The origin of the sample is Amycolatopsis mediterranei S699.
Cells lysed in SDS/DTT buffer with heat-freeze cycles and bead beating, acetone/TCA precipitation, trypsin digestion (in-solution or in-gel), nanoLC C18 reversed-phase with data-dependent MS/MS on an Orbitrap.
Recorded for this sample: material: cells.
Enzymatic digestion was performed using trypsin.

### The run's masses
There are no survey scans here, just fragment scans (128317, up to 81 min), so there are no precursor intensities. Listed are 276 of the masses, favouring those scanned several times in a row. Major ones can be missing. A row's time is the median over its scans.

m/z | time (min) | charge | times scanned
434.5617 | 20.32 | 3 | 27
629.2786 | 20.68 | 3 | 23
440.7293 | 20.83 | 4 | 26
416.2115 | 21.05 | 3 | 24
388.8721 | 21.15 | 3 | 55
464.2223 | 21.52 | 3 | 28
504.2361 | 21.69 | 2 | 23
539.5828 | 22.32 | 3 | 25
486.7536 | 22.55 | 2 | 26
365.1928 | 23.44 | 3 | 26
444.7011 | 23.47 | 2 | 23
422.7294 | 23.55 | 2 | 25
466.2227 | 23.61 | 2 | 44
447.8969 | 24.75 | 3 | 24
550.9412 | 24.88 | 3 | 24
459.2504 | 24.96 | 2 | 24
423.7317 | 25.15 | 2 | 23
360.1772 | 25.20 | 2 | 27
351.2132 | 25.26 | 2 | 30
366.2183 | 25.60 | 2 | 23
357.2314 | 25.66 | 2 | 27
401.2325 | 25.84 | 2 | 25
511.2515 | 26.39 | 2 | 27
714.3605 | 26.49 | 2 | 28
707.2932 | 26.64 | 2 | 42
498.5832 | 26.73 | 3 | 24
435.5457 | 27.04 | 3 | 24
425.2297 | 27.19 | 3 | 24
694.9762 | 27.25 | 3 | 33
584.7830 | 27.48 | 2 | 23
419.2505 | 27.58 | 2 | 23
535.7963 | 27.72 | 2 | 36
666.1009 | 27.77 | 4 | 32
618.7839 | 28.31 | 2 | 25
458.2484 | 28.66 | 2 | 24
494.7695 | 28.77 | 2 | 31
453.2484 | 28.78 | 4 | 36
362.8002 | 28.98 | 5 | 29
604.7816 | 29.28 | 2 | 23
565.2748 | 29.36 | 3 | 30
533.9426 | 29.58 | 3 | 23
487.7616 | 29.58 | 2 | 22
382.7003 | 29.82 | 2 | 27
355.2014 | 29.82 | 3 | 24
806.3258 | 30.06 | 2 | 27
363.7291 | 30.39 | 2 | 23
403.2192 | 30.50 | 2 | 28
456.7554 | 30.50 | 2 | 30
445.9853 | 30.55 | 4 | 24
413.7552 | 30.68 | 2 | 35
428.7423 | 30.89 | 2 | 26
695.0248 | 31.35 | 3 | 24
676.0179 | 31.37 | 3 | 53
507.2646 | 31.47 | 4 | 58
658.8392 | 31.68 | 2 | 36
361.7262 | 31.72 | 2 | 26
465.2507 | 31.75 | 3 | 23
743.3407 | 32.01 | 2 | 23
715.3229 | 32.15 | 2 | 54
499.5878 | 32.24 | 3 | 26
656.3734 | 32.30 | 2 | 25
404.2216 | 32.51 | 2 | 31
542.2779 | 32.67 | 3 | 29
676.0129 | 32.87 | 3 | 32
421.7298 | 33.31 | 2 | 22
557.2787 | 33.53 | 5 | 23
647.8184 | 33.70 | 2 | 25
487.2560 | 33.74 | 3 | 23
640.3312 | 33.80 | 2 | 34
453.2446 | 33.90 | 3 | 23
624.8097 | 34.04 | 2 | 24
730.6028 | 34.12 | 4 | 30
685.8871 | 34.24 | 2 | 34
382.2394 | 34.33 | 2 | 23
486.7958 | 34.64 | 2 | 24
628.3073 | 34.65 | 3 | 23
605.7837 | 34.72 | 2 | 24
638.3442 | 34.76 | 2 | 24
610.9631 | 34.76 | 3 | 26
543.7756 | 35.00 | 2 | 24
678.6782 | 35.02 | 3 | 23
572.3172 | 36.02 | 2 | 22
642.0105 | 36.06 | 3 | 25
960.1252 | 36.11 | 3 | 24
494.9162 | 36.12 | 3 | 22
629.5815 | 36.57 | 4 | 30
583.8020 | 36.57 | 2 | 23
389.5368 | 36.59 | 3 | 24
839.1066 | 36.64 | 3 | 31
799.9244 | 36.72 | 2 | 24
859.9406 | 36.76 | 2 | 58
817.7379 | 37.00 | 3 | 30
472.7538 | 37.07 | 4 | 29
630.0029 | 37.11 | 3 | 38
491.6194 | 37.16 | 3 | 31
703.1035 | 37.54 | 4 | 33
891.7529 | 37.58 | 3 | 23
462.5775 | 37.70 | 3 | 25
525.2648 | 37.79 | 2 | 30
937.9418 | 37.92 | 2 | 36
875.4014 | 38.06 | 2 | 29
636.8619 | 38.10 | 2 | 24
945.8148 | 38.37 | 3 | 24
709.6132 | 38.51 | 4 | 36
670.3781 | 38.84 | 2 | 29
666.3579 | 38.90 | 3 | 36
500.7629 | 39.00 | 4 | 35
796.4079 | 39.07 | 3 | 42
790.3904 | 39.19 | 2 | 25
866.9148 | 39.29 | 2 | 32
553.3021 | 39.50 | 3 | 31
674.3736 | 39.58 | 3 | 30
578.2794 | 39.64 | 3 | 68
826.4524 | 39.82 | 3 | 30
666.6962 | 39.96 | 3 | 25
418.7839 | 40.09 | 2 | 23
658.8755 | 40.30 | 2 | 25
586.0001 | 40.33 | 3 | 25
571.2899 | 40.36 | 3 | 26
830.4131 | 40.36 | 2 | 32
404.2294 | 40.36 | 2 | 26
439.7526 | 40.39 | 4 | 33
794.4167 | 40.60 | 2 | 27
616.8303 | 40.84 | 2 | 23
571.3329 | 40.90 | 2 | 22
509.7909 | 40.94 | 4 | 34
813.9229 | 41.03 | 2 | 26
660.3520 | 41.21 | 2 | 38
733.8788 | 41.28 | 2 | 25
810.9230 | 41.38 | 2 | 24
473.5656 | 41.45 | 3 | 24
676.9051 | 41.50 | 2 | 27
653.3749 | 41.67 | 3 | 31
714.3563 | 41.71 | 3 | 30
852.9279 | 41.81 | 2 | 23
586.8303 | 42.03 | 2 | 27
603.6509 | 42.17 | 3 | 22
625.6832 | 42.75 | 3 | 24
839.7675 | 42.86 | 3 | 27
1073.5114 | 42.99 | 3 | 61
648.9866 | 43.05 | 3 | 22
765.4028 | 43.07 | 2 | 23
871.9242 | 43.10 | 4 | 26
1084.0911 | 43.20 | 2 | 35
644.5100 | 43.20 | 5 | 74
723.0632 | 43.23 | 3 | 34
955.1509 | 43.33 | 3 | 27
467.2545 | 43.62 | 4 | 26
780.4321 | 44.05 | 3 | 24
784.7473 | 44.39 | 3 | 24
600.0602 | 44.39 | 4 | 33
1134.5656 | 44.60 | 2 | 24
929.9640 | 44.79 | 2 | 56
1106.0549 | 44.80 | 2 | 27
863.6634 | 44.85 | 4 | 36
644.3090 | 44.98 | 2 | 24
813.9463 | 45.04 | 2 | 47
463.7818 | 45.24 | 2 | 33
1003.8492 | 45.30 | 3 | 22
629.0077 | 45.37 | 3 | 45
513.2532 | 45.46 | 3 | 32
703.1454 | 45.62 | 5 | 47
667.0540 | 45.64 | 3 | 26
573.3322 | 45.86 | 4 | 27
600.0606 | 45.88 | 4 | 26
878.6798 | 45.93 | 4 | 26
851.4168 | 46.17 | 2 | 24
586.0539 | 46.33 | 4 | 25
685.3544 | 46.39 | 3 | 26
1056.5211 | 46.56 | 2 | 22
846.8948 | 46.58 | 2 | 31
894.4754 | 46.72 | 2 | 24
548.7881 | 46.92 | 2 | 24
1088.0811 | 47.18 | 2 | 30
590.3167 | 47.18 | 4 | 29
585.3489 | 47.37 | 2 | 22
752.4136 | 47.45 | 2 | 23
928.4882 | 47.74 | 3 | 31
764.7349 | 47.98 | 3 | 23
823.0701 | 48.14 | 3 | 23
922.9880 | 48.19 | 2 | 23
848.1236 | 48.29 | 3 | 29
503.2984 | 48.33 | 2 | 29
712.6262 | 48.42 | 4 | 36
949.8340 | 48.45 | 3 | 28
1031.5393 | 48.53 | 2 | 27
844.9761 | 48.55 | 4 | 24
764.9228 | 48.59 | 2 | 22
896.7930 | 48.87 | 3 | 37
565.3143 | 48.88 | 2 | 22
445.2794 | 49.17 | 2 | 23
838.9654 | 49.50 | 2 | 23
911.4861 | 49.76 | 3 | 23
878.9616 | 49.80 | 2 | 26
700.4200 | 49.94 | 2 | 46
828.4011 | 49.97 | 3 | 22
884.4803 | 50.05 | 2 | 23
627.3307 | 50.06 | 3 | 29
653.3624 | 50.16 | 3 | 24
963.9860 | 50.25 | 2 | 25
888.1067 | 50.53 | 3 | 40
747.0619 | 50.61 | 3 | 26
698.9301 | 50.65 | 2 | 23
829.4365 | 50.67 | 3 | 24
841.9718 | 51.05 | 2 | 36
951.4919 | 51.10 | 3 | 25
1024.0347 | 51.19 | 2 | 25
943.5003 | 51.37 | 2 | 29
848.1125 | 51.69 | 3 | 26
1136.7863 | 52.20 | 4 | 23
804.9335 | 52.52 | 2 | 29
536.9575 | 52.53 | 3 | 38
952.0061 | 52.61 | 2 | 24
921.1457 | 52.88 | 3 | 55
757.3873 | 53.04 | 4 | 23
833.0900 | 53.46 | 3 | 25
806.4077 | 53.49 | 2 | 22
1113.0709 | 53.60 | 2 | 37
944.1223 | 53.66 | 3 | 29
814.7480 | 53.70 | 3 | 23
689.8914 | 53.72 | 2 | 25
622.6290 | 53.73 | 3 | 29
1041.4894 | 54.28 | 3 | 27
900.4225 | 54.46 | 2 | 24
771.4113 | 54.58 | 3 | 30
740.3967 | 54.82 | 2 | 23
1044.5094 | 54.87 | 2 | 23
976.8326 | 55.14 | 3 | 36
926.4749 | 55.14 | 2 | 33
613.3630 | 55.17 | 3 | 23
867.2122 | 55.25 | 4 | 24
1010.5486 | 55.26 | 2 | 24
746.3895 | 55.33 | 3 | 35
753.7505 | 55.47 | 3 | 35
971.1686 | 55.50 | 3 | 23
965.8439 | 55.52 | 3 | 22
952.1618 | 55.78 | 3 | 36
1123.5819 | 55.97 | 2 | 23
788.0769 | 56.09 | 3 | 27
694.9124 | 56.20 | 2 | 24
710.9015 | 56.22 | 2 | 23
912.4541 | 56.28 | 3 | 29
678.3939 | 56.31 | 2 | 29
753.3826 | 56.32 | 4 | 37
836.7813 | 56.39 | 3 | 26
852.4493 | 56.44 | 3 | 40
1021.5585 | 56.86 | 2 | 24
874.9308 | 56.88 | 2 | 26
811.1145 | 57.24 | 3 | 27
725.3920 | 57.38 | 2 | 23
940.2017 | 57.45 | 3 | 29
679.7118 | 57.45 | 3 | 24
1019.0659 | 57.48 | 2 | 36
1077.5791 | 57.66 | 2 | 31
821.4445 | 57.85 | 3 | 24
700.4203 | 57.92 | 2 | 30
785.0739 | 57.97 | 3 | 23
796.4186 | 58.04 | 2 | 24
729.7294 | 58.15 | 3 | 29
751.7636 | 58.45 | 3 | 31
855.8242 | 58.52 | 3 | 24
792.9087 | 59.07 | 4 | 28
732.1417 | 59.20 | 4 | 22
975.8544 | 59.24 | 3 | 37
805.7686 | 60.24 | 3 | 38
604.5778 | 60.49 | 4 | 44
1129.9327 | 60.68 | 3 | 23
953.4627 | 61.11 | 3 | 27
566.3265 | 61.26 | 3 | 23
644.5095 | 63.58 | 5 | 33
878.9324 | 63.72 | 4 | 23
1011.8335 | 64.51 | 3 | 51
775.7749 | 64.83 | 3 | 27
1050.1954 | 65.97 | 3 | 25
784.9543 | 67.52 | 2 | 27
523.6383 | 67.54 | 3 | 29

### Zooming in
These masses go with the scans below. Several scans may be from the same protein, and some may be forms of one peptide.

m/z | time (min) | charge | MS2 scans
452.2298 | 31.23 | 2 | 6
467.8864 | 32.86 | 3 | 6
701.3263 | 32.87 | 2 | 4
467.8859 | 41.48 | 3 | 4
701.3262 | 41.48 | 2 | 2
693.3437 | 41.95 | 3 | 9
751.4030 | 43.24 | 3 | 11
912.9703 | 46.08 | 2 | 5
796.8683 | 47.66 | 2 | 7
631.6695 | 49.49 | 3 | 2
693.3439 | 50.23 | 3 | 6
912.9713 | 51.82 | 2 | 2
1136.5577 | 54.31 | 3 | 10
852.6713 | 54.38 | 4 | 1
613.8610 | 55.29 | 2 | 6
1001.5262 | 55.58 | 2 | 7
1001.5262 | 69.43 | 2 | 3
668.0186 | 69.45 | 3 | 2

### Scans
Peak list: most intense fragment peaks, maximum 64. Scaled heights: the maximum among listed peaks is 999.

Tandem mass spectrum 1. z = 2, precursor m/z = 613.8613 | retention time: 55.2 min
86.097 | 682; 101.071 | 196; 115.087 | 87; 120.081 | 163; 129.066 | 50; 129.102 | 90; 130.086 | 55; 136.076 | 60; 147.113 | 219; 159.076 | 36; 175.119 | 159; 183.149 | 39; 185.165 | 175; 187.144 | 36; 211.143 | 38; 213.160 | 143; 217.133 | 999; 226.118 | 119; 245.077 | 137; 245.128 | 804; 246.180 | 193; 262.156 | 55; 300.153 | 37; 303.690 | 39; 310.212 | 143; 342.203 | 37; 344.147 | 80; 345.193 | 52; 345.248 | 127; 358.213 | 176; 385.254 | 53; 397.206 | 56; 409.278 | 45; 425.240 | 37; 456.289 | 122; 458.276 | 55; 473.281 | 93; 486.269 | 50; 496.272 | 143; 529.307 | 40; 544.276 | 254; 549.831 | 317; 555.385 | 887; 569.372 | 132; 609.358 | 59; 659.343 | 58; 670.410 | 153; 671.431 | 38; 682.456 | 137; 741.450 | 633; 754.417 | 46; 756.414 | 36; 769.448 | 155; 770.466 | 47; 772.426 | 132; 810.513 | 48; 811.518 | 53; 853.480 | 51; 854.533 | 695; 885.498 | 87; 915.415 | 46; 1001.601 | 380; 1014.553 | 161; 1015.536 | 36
Ranked matches:
1. GAPFLADPIVVK - 99%
Fragment assignments: 86.097 (Imm-L/I), 101.071 (a2), 120.081 (Imm-F), 129.066 (b2), 129.102 (y1-H2O), 130.086 (y1-NH3), 147.113 (y1), 183.149 (internal-PI-CO), 185.165 (internal-IV-CO), 211.143 (internal-PI), 213.160 (internal-IV), 217.133 (internal-PF-CO), 226.118 (b3), 245.128 (internal-PF), 246.180 (y2), 300.153 (internal-LAD), 310.212 (internal-PIV), 345.248 (y3), 358.213 (internal-PFL), 397.206 (internal-LADP), 409.278 (internal-PIVV), 425.240 (internal-DPIV), 458.276 (a5), 486.269 (b5), 544.276 (internal-PFLAD), 549.831 (y10++), 555.385 (y5), 670.410 (y6), 741.450 (y7), 854.533 (y8), 1001.601 (y9)

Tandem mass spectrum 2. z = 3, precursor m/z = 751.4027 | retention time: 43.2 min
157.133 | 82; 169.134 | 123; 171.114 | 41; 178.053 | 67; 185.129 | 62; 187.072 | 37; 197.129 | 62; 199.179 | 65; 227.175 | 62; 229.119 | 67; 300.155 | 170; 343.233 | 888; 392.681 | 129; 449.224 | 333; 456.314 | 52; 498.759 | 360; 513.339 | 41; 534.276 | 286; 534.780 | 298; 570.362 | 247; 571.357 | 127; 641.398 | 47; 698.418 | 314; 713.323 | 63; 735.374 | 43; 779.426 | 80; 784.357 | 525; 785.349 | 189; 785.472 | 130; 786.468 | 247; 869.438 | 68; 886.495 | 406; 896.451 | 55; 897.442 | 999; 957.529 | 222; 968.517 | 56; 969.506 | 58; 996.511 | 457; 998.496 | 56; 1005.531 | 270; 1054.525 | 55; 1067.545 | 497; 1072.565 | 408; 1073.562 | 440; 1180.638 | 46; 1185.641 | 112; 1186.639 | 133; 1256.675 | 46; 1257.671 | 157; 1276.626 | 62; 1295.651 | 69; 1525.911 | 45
Ranked matches:
1. RPEGSEGALVAIDATSGAGGLPVK - 99%
Fragment assignments: 157.133 (internal-AL-CO), 169.134 (internal-PV-CO), 171.114 (internal-VA), 185.129 (internal-AL), 187.072 (internal-EG), 197.129 (internal-PV), 229.119 (internal-ID), 300.155 (internal-AID), 343.233 (y3), 392.681 (b8++), 449.224 (b9++), 456.314 (y4), 498.759 (b10++), 513.339 (y5), 534.276 (b11++), 534.780 (b11++ iso1), 570.362 (y6), 641.398 (y7), 698.418 (y8), 713.323 (b7), 784.357 (b8), 886.495 (y10), 897.442 (b9), 957.529 (y11), 968.517 (a10), 996.511 (b10), 1067.545 (b11), 1072.565 (y12), 1073.562 (y12 iso1), 1180.638 (b12), 1185.641 (y13), 1186.639 (y13 iso1), 1256.675 (y14), 1295.651 (b13)

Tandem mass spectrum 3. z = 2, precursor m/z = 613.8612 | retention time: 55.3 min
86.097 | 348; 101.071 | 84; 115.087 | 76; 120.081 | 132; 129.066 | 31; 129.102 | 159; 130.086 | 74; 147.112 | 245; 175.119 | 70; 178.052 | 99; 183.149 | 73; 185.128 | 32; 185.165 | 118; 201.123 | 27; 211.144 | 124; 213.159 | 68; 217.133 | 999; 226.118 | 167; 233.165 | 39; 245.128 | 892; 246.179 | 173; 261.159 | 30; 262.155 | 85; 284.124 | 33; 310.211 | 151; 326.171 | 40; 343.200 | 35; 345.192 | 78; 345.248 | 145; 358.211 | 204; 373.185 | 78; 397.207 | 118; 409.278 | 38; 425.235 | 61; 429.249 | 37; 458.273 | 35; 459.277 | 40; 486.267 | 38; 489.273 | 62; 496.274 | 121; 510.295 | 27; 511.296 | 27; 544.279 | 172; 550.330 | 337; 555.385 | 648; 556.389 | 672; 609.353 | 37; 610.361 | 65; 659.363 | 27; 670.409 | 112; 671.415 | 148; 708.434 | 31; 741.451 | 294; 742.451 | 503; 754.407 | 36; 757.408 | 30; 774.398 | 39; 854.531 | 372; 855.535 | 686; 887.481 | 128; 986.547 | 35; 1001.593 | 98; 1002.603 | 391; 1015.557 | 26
Same precursor as scan 1 and at about the same time. The peaks in common include scan 1's y1, y2, y3, y5, y6, y7, y8 and y9.
Ranked matches:
1. GAPFLADPIVVK - 99%
Fragment assignments: 86.097 (Imm-L/I), 101.071 (a2), 120.081 (Imm-F), 129.066 (b2), 129.102 (y1-H2O), 130.086 (y1-NH3), 147.112 (y1), 226.118 (b3), 246.179 (y2), 284.124 (internal-ADP), 310.211 (internal-PIV), 326.171 (internal-DPI), 345.192 (a4), 345.248 (y3), 358.211 (internal-PFL), 373.185 (b4), 397.207 (internal-LADP), 409.278 (internal-PIVV), 425.235 (internal-DPIV), 429.249 (internal-APFL), 458.273 (a5), 486.267 (b5), 555.385 (y5), 670.409 (y6), 741.451 (y7), 854.531 (y8), 1001.593 (y9)

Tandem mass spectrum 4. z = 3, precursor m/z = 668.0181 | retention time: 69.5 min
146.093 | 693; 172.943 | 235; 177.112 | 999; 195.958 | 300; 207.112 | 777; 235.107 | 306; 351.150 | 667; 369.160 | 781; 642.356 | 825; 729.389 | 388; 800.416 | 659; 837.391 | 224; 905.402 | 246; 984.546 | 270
Ranked matches:
1. SFAADGGLWIALASPAAVER - 90%
Fragment assignments: 207.112 (a2), 235.107 (b2), 642.356 (y6), 729.389 (y7), 800.416 (y8), 905.402 (b9), 984.546 (y10)

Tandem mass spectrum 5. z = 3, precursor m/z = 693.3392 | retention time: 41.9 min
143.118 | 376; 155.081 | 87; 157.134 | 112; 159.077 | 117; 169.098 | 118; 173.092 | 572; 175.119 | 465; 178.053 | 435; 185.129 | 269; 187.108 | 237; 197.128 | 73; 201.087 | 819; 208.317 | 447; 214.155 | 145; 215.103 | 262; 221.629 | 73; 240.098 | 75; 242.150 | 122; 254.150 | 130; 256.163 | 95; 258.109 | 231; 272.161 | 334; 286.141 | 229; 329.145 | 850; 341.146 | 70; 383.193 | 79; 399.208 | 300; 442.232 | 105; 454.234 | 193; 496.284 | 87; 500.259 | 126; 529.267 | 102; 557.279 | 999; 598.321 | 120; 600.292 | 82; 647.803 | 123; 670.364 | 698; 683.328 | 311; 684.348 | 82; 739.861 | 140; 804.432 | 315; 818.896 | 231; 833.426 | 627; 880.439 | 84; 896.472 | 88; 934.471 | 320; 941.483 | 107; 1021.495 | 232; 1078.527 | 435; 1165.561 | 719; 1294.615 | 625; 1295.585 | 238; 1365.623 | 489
Ranked matches:
1. AEQLSALAESGSTYLGTSHR - 90%
Fragment assignments: 157.134 (internal-AL-CO), 159.077 (internal-SA), 173.092 (a2), 175.119 (y1), 185.129 (internal-AL), 201.087 (b2), 214.155 (internal-QL-CO), 240.098 (internal-EQ-H2O), 242.150 (internal-QL), 254.150 (internal-LSA-H2O), 256.163 (internal-ALA), 258.109 (internal-EQ), 272.161 (internal-LSA), 329.145 (b3), 399.208 (y3), 442.232 (b4), 500.259 (y4), 529.267 (b5), 557.279 (y5), 600.292 (b6), 647.803 (y12++), 670.364 (y6), 683.328 (y13++), 739.861 (y14++), 818.896 (y16++), 833.426 (y7), 934.471 (y8), 1021.495 (y9), 1078.527 (y10), 1165.561 (y11), 1294.615 (y12), 1365.623 (y13)

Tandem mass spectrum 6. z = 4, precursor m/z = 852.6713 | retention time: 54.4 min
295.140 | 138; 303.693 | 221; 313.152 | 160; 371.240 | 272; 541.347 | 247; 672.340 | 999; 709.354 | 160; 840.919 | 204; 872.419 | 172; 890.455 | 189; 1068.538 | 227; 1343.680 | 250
Ranked matches:
1. AEPGSAPDIAYEAGADLVGWAHNETSTGVAVPVR - 60%
2. none of these - 40%
Fragment assignments: 371.240 (y3), 541.347 (y5), 840.919 (y16++), 890.455 (y17++), 1068.538 (y21++)

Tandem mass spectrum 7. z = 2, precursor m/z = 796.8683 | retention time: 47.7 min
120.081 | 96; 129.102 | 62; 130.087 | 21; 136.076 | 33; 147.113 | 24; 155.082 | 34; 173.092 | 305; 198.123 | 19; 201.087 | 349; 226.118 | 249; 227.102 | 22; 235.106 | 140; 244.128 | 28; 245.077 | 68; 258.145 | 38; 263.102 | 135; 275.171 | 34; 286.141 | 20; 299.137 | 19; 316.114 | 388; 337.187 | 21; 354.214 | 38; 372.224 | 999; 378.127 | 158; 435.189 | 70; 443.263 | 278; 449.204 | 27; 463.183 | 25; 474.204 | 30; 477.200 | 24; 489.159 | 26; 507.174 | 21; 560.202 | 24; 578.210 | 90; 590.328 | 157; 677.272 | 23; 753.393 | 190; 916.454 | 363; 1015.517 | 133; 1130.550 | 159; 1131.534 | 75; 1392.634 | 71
Ranked matches:
1. AEDFDVYYFAPQK - 99%
Fragment assignments: 120.081 (Imm-F), 129.102 (y1-H2O), 130.087 (y1-NH3), 136.076 (Imm-Y), 147.113 (y1), 173.092 (a2), 198.123 (internal-PQ-CO), 201.087 (b2), 226.118 (internal-PQ), 235.106 (internal-DF-CO), 245.077 (internal-ED), 258.145 (y2-NH3), 263.102 (internal-DF), 275.171 (y2), 316.114 (b3), 354.214 (y3-H2O), 372.224 (y3), 378.127 (internal-DFD), 435.189 (a4), 443.263 (y4), 463.183 (b4), 474.204 (internal-YYF), 477.200 (internal-DFDV), 507.174 (internal-EDFD), 560.202 (b5-H2O), 578.210 (b5), 590.328 (y5), 677.272 (b6), 753.393 (y6), 916.454 (y7), 1015.517 (y8), 1130.550 (y9), 1392.634 (y11)

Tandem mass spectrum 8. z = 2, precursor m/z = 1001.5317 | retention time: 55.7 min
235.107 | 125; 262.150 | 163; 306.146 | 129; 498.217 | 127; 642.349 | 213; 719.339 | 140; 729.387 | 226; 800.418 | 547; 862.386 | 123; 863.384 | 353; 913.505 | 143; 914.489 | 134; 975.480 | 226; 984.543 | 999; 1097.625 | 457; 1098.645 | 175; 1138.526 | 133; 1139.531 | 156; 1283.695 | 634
The same neutral mass as scan 4, in a different charge state, but 14 min earlier. Shared peaks include that scan's b2, y6, y7, y8 and y10.
Ranked matches:
1. SFAADGGLWIALASPAAVER - 90%
Fragment assignments: 235.107 (b2), 306.146 (b3), 642.349 (y6), 719.339 (b8), 729.387 (y7), 800.418 (y8), 913.505 (y9), 984.543 (y10), 1097.625 (y11), 1283.695 (y12)

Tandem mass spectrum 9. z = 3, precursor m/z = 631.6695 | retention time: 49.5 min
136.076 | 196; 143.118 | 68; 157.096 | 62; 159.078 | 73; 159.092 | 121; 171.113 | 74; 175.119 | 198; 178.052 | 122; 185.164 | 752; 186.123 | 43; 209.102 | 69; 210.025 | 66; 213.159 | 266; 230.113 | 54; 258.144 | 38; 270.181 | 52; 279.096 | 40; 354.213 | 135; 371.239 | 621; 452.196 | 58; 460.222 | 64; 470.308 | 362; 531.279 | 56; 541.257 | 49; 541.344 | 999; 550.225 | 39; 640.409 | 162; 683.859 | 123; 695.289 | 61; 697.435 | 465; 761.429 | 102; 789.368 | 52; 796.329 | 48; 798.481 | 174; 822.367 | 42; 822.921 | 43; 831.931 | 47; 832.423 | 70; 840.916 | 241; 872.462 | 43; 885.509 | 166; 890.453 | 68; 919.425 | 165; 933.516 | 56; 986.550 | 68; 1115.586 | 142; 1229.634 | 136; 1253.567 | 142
Ranked matches:
1. LVGWAHNETSTGVAVPVR - 99%
Fragment assignments: 143.118 (internal-VA-CO), 157.096 (internal-VG), 159.078 (internal-TG), 159.092 (Imm-W), 171.113 (internal-VA), 175.119 (y1), 185.164 (a2), 186.123 (y3++), 209.102 (internal-AH), 213.159 (b2), 258.144 (internal-TGV), 270.181 (b3), 354.213 (y3-NH3), 371.239 (y3), 470.308 (y4), 541.344 (y5), 640.409 (y6), 683.859 (y13++), 697.435 (y7), 798.481 (y8), 831.931 (y16-H2O++), 832.423 (y16-NH3++), 840.916 (y16++), 885.509 (y9), 890.453 (y17++), 986.550 (y10), 1115.586 (y11), 1229.634 (y12), 1253.567 (b12)

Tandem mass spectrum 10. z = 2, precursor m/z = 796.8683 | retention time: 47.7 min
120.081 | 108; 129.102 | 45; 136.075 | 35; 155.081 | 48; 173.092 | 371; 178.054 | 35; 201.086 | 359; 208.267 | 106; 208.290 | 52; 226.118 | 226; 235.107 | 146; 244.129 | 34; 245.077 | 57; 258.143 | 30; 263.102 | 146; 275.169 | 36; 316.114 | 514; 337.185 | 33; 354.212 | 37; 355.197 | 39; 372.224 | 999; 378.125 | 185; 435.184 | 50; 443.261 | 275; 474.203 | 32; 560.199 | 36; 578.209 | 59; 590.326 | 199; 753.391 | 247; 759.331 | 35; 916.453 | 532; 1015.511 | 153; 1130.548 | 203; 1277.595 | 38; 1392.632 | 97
The same precursor as scan 7 and at about the same time. Shared peaks include that scan's y3, y4, y5, y6, y7, y8, y9 and y11.
Ranked matches:
1. AEDFDVYYFAPQK - 99%
Fragment assignments: 120.081 (Imm-F), 129.102 (y1-H2O), 136.075 (Imm-Y), 173.092 (a2), 201.086 (b2), 226.118 (internal-PQ), 235.107 (internal-DF-CO), 245.077 (internal-ED), 258.143 (y2-NH3), 263.102 (internal-DF), 275.169 (y2), 316.114 (b3), 354.212 (y3-H2O), 355.197 (y3-NH3), 372.224 (y3), 443.261 (y4), 474.203 (internal-YYF), 560.199 (b5-H2O), 578.209 (b5), 590.326 (y5), 753.391 (y6), 916.453 (y7), 1015.511 (y8), 1130.548 (y9), 1277.595 (y10), 1392.632 (y11)

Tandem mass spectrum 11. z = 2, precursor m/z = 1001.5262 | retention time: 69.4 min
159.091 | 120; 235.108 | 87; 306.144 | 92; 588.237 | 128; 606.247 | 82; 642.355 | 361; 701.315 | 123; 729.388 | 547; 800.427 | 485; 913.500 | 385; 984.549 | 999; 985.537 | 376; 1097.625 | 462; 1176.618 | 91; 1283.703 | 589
The same neutral mass as scan 4, in a different charge state and at about the same time. Shared peaks include that scan's b2, y6, y7, y8 and y10.
Ranked matches:
1. SFAADGGLWIALASPAAVER - 99%
Fragment assignments: 159.091 (Imm-W), 235.108 (b2), 306.144 (b3), 588.237 (b7-H2O), 606.247 (b7), 642.355 (y6), 701.315 (b8-H2O), 729.388 (y7), 800.427 (y8), 913.500 (y9), 984.549 (y10), 1097.625 (y11), 1283.703 (y12)

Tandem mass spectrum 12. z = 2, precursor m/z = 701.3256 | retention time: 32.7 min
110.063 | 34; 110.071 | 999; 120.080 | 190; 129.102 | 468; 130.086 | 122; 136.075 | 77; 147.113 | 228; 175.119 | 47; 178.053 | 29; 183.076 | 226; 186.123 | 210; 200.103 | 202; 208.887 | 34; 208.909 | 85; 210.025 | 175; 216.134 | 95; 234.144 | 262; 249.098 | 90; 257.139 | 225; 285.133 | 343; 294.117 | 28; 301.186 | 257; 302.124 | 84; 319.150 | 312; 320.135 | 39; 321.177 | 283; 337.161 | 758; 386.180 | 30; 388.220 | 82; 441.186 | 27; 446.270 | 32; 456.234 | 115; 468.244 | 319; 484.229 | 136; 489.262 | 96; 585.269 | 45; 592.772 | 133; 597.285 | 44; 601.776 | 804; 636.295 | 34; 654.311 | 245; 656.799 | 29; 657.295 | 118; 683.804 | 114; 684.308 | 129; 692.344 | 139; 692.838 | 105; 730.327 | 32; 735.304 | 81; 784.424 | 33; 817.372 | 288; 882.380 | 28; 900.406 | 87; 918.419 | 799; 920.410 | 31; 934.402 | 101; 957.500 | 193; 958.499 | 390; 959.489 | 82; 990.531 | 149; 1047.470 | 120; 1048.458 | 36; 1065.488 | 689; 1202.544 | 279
Ranked matches:
1. AQHFTYGEFSSK - 99%
Fragment assignments: 110.071 (Imm-H), 120.080 (Imm-F), 129.102 (y1-H2O), 130.086 (y1-NH3), 136.075 (Imm-Y), 147.113 (y1), 183.076 (b2-NH3), 200.103 (b2), 216.134 (y2-H2O), 234.144 (y2), 257.139 (internal-HF-CO), 285.133 (internal-HF), 319.150 (b3-H2O), 320.135 (b3-NH3), 321.177 (y3), 337.161 (b3), 386.180 (internal-HFT), 456.234 (a4), 468.244 (y4), 484.229 (b4), 592.772 (y10-H2O++), 597.285 (y5), 601.776 (y10++), 636.295 (y6-H2O), 654.311 (y6), 656.799 (y11-H2O++), 657.295 (y11-NH3++), 730.327 (b6-H2O), 817.372 (y7), 900.406 (y8-H2O), 918.419 (y8), 934.402 (b8), 1047.470 (y9-H2O), 1048.458 (y9-NH3), 1065.488 (y9), 1202.544 (y10)

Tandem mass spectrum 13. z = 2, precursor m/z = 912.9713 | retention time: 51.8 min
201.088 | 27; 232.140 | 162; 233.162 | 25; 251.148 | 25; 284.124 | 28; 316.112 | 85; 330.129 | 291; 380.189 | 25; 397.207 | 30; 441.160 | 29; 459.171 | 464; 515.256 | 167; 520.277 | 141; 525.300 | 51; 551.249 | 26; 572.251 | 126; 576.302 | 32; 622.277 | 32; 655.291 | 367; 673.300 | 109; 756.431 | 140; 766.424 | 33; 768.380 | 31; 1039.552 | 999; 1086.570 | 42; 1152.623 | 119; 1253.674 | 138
Ranked matches:
1. (ac)-TDAELTIPADLKPADGR - 99%
Fragment assignments: 201.088 (internal-AE), 232.140 (y2), 284.124 (internal-PAD), 316.112 (internal-DAE), 330.129 (b3), 397.207 (internal-IPAD), 441.160 (b4-H2O), 459.171 (b4), 515.256 (y5), 520.277 (y10++), 525.300 (internal-PADLK), 572.251 (b5), 655.291 (b6-H2O), 673.300 (b6), 756.431 (y7), 768.380 (b7-H2O), 1039.552 (y10), 1152.623 (y11), 1253.674 (y12)

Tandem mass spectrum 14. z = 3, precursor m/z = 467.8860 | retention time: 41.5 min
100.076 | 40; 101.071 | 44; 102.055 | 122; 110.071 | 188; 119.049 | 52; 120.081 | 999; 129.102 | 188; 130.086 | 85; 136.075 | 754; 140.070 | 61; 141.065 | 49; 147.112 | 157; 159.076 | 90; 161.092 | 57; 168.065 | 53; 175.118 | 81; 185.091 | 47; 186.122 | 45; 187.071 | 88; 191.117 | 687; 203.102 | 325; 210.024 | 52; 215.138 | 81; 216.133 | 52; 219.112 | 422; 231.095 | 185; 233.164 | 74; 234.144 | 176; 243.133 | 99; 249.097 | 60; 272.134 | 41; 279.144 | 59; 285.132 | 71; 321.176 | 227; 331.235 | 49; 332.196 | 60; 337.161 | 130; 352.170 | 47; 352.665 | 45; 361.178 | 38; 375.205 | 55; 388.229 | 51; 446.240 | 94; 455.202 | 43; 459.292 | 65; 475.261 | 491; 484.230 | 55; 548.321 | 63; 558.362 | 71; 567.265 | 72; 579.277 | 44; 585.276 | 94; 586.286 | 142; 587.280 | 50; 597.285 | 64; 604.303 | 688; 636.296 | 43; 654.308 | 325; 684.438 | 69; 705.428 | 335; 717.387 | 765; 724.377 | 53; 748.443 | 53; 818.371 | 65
The same neutral mass as scan 12, in a different charge state, but 9 min later. Shared peaks include scan 12's b3, b4, y1, y2, y3, y5 and y6.
Ranked matches:
1. AQHFTYGEFSSK - 99%
Fragment assignments: 101.071 (Imm-Q), 102.055 (Imm-E), 110.071 (Imm-H), 120.081 (Imm-F), 129.102 (y1-H2O), 130.086 (y1-NH3), 136.075 (Imm-Y), 147.112 (y1), 161.092 (y3++), 216.133 (y2-H2O), 234.144 (y2), 321.176 (y3), 337.161 (b3), 484.230 (b4), 567.265 (b5-H2O), 579.277 (y5-H2O), 585.276 (b5), 597.285 (y5), 636.296 (y6-H2O), 654.308 (y6)

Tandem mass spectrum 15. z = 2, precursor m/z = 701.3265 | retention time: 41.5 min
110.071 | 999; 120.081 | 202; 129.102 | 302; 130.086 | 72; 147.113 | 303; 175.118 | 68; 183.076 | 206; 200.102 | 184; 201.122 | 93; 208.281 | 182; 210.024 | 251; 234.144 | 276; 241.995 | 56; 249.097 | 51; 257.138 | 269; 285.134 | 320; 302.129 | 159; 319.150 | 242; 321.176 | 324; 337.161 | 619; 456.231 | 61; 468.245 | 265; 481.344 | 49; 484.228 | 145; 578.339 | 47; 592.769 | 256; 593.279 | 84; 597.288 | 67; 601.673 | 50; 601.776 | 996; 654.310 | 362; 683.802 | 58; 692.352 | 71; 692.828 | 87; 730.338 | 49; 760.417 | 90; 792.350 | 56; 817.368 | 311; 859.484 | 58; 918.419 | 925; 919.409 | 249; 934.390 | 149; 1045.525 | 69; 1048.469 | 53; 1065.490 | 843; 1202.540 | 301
Same precursor as scan 12, but 9 min later. Shared peaks include that scan's y4, y5, y6, y7, y8, y9, y10 and y10++.
Ranked matches:
1. AQHFTYGEFSSK - 99%
Fragment assignments: 110.071 (Imm-H), 120.081 (Imm-F), 129.102 (y1-H2O), 130.086 (y1-NH3), 147.113 (y1), 183.076 (b2-NH3), 200.102 (b2), 234.144 (y2), 257.138 (internal-HF-CO), 285.134 (internal-HF), 319.150 (b3-H2O), 321.176 (y3), 337.161 (b3), 456.231 (a4), 468.245 (y4), 484.228 (b4), 592.769 (y10-H2O++), 597.288 (y5), 601.776 (y10++), 654.310 (y6), 730.338 (b6-H2O), 817.368 (y7), 918.419 (y8), 1048.469 (y9-NH3), 1065.490 (y9), 1202.540 (y10)

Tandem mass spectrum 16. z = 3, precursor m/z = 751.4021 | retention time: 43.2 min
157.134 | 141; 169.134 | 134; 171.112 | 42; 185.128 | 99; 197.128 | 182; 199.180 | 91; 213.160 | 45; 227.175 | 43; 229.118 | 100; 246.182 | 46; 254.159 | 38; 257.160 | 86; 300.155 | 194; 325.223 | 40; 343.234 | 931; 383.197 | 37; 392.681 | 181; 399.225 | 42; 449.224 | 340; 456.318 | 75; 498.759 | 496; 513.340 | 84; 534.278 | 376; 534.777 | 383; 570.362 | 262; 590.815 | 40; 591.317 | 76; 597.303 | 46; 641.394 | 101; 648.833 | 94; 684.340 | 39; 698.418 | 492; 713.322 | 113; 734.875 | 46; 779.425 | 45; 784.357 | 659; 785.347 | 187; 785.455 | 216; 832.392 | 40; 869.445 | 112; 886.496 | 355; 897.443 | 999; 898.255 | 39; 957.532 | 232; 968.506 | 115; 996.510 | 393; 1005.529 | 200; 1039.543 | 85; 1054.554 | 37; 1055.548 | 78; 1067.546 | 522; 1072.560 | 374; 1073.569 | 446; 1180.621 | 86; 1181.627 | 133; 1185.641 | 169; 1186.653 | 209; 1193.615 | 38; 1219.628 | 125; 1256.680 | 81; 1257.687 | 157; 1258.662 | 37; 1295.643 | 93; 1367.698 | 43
Same precursor as scan 2 and at about the same time. Recurring here: scan 2's y6, y7, y8, y10, y11, y12, y13 and y14.
Ranked matches:
1. RPEGSEGALVAIDATSGAGGLPVK - 99%
Fragment assignments: 157.134 (internal-AL-CO), 169.134 (internal-PV-CO), 171.112 (internal-VA), 185.128 (internal-AL), 197.128 (internal-PV), 213.160 (internal-LV), 229.118 (internal-ID), 246.182 (y2), 254.159 (b2), 300.155 (internal-AID), 325.223 (y3-H2O), 343.234 (y3), 383.197 (b3), 392.681 (b8++), 399.225 (internal-VAID), 449.224 (b9++), 456.318 (y4), 498.759 (b10++), 513.340 (y5), 534.278 (b11++), 534.777 (b11++ iso1), 570.362 (y6), 590.815 (b12++), 641.394 (y7), 698.418 (y8), 713.322 (b7), 784.357 (b8), 785.455 (y9), 869.445 (a9), 886.496 (y10), 897.443 (b9), 957.532 (y11), 996.510 (b10), 1039.543 (y23-H2O++), 1054.554 (y12-H2O), 1055.548 (y12-NH3), 1067.546 (b11), 1072.560 (y12), 1073.569 (y12 iso1), 1180.621 (b12), 1185.641 (y13), 1186.653 (y13 iso1), 1256.680 (y14), 1295.643 (b13)

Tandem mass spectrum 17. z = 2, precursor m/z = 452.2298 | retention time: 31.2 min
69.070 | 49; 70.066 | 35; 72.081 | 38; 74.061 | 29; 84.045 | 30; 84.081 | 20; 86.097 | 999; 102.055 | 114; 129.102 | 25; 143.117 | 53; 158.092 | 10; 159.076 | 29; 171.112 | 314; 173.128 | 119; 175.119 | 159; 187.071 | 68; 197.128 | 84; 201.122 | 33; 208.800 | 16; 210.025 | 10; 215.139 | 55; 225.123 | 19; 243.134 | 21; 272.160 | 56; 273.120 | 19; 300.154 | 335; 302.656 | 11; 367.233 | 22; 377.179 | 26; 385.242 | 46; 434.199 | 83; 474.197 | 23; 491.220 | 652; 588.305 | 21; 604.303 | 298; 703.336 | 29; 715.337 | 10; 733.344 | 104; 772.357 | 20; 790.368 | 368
Ranked matches:
1. IGEIGGSDR - 99%
Fragment assignments: 84.045 (Imm-E-H2O), 86.097 (Imm-L/I), 102.055 (Imm-E), 143.117 (a2), 158.092 (y1-NH3), 159.076 (internal-GE-CO), 171.112 (b2), 175.119 (y1), 187.071 (internal-GE), 215.139 (internal-EI-CO), 225.123 (internal-EI-H2O), 243.134 (internal-EI), 272.160 (a3), 273.120 (y2-NH3), 300.154 (b3), 302.656 (y6++), 377.179 (y3), 434.199 (y4), 474.197 (y5-NH3), 491.220 (y5), 604.303 (y6), 715.337 (y7-H2O), 733.344 (y7), 772.357 (y8-H2O), 790.368 (y8)

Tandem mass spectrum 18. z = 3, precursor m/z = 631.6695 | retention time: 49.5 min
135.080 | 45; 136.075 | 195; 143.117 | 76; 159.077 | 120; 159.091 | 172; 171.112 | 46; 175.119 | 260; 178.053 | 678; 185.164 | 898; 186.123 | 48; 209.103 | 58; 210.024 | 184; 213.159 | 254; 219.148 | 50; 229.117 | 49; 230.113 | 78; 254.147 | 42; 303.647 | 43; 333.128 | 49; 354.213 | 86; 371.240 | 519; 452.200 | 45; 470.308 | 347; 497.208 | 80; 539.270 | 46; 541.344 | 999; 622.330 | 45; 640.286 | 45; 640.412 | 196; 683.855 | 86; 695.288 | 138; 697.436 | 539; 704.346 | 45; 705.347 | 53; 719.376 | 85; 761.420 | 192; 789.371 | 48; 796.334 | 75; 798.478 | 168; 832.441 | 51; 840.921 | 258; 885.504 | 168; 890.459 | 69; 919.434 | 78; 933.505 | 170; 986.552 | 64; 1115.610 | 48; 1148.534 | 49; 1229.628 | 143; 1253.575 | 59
Same precursor as scan 9 and at about the same time. Shared peaks include scan 9's y8, y9, y10, y11, y12, y13++, y16++ and y17++.
Ranked matches:
1. LVGWAHNETSTGVAVPVR - 99%
Fragment assignments: 143.117 (internal-VA-CO), 159.077 (internal-TG), 159.091 (Imm-W), 171.112 (internal-VA), 175.119 (y1), 185.164 (a2), 186.123 (y3++), 209.103 (internal-AH), 213.159 (b2), 354.213 (y3-NH3), 371.240 (y3), 452.200 (internal-GWAH), 470.308 (y4), 541.344 (y5), 640.412 (y6), 683.855 (y13++), 697.436 (y7), 719.376 (y14++), 798.478 (y8), 840.921 (y16++), 885.504 (y9), 890.459 (y17++), 986.552 (y10), 1115.610 (y11), 1229.628 (y12), 1253.575 (b12)

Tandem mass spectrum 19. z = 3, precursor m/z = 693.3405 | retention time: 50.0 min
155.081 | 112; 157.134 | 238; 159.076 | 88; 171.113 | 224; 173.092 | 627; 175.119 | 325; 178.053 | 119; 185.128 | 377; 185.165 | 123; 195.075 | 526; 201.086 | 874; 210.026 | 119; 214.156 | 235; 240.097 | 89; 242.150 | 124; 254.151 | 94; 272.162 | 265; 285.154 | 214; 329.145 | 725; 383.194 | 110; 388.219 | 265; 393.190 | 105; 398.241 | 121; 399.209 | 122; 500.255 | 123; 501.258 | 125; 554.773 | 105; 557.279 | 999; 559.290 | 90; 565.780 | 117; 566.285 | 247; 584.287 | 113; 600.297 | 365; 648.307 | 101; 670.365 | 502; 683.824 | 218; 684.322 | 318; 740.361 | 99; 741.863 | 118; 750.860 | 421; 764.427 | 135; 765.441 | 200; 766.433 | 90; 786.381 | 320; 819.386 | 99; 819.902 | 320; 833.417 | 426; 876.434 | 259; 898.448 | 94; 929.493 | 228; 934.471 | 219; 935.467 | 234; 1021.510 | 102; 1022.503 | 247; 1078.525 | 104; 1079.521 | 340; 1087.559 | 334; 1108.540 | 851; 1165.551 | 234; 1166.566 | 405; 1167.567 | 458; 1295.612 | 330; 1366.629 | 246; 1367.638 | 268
The same precursor as scan 5, but 8 min later. Shared peaks include that scan's y4, y5, y6, y7, y8, y9, y10 and y11.
Ranked matches:
1. AEQLSALAESGSTYLGTSHR - 99%
Fragment assignments: 173.092 (a2), 175.119 (y1), 201.086 (b2), 254.151 (internal-LSA-H2O), 272.162 (internal-LSA), 329.145 (b3), 399.209 (y3), 500.255 (y4), 557.279 (y5), 600.297 (b6), 670.365 (y6), 833.417 (y7), 934.471 (y8), 935.467 (y8 iso1), 1021.510 (y9), 1078.525 (y10), 1165.551 (y11)

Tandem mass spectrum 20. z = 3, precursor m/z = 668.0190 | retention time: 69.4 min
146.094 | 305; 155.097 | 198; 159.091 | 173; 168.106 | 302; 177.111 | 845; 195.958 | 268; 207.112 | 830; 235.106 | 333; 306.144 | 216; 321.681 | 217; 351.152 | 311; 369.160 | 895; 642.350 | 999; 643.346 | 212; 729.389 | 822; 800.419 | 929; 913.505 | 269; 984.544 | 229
The same neutral mass as scan 11, at another charge and at about the same time. The peaks in common include that scan's b2, b3, y6, y7, y8, y9 and y10.
Ranked matches:
1. SFAADGGLWIALASPAAVER - 90%
Fragment assignments: 159.091 (Imm-W), 207.112 (a2), 235.106 (b2), 306.144 (b3), 321.681 (y6++), 642.350 (y6), 729.389 (y7), 800.419 (y8), 913.505 (y9), 984.544 (y10)

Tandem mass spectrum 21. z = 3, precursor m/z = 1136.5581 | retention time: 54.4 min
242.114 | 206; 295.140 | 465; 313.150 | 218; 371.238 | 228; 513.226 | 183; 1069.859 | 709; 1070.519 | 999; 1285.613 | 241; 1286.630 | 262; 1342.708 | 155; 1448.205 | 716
Ranked matches:
1. AEPGSAPDIAYEAGADLVGWAHNETSTGVAVPVR - 60%
2. none of these - 40%
Fragment assignments: 242.114 (internal-PGS), 313.150 (internal-PGSA), 371.238 (y3), 513.226 (b6), 1069.859 (y32+++), 1285.613 (y25++), 1448.205 (y28++)

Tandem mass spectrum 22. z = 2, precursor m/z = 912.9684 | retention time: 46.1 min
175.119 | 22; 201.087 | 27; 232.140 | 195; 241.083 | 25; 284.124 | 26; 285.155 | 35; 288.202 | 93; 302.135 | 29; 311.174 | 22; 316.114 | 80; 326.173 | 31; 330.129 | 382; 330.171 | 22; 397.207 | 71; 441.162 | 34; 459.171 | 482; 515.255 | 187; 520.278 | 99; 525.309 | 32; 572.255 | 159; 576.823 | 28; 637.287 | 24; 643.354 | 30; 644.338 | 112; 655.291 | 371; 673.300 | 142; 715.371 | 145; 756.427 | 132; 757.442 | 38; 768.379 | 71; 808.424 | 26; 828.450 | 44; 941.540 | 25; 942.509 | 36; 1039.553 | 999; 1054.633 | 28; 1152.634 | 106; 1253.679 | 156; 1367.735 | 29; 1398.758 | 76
The same precursor as scan 13, but 6 min earlier. Shared peaks include scan 13's b6, y2, y5, y7, y10, y10++, y11 and y12.
Ranked matches:
1. (ac)-TDAELTIPADLKPADGR - 99%
Fragment assignments: 175.119 (y1), 201.087 (internal-AE), 232.140 (y2), 241.083 (b2-H2O), 284.124 (internal-PAD), 302.135 (a3), 316.114 (internal-DAE), 330.129 (b3), 397.207 (internal-IPAD), 441.162 (b4-H2O), 459.171 (b4), 515.255 (y5), 520.278 (y10++), 572.255 (b5), 576.823 (y11++), 643.354 (y6), 655.291 (b6-H2O), 673.300 (b6), 756.427 (y7), 768.379 (b7-H2O), 942.509 (y9), 1039.553 (y10), 1152.634 (y11), 1253.679 (y12)
Another precursor seems to contribute: AAAAAAGTDALLIAPGSDLR, 2+, precursor 912.99. Ions: 285.155 (b4), 288.202 (y2), 644.338 (y6), 715.371 (y7), 941.540 (y9), 1398.758 (y14)

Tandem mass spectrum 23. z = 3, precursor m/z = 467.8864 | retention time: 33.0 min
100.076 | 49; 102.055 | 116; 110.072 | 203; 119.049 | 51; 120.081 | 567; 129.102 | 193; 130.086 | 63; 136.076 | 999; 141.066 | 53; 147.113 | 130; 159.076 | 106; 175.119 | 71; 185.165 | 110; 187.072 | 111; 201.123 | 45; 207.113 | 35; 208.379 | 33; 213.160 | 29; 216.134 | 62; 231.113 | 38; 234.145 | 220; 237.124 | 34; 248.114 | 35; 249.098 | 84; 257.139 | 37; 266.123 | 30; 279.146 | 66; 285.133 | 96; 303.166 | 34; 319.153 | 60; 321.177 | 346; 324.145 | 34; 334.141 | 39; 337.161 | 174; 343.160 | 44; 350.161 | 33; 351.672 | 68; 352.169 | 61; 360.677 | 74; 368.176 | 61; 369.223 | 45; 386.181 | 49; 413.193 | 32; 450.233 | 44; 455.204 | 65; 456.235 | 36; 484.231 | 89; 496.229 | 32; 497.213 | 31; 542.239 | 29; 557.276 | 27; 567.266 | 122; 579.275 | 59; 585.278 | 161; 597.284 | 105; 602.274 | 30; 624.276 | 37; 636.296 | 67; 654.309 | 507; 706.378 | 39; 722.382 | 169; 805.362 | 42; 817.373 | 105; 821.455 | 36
Same neutral mass as scan 12, at another charge and at about the same time. The peaks in common include that scan's b3, b4, y1, y2, y3, y5, y6 and y7.
Ranked matches:
1. AQHFTYGEFSSK - 99%
Fragment assignments: 102.055 (Imm-E), 110.072 (Imm-H), 120.081 (Imm-F), 129.102 (y1-H2O), 130.086 (y1-NH3), 136.076 (Imm-Y), 147.113 (y1), 159.076 (internal-GE-CO), 187.072 (internal-GE), 216.134 (y2-H2O), 234.145 (y2), 257.139 (internal-HF-CO), 266.123 (internal-QH), 285.133 (internal-HF), 303.166 (y3-H2O), 319.153 (b3-H2O), 321.177 (y3), 334.141 (internal-GEF), 337.161 (b3), 386.181 (internal-HFT), 413.193 (internal-QHF), 450.233 (y4-H2O), 456.235 (a4), 484.231 (b4), 567.266 (b5-H2O), 579.275 (y5-H2O), 585.278 (b5), 597.284 (y5), 636.296 (y6-H2O), 654.309 (y6), 805.362 (b7), 817.373 (y7)

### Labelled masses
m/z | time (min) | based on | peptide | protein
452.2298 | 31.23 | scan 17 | IGEIGGSDR | serC
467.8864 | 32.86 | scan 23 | AQHFTYGEFSSK | serC
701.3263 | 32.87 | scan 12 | AQHFTYGEFSSK | serC
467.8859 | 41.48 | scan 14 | AQHFTYGEFSSK | serC
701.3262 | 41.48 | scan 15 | AQHFTYGEFSSK | serC
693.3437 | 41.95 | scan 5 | AEQLSALAESGSTYLGTSHR | serC
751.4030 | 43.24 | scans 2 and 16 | RPEGSEGALVAIDATSGAGGLPVK | serC
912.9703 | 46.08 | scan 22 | (ac)-TDAELTIPADLKPADGR | serC
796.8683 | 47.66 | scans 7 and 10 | AEDFDVYYFAPQK | serC
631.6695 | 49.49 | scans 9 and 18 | LVGWAHNETSTGVAVPVR | serC
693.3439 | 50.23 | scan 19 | AEQLSALAESGSTYLGTSHR | serC
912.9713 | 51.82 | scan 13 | (ac)-TDAELTIPADLKPADGR | serC
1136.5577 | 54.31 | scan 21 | AEPGSAPDIAYEAGADLVGWAHNETSTGVAVPVR (uncertain) | serC, if the peptide is right
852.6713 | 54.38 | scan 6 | AEPGSAPDIAYEAGADLVGWAHNETSTGVAVPVR (uncertain) | serC, if the peptide is right
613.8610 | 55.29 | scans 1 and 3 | GAPFLADPIVVK | serC
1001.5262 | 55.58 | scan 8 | SFAADGGLWIALASPAAVER | serC
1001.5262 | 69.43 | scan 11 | SFAADGGLWIALASPAAVER | serC
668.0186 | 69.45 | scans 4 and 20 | SFAADGGLWIALASPAAVER | serC

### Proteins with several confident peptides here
- Scans 1, 2, 3, 4, 5, 7, 8, 9, 10, 11, 12, 13, 14, 15, 16, 17, 18, 19, 20, 22 and 23: 9 peptides of Phosphoserine aminotransferase (serC, A0A9R0P6B8). These scans cover residues 2-18, 28-47, 97-108, 115-126 and 143-226 of its 374 residues. Scans 6 and 21 may belong here too.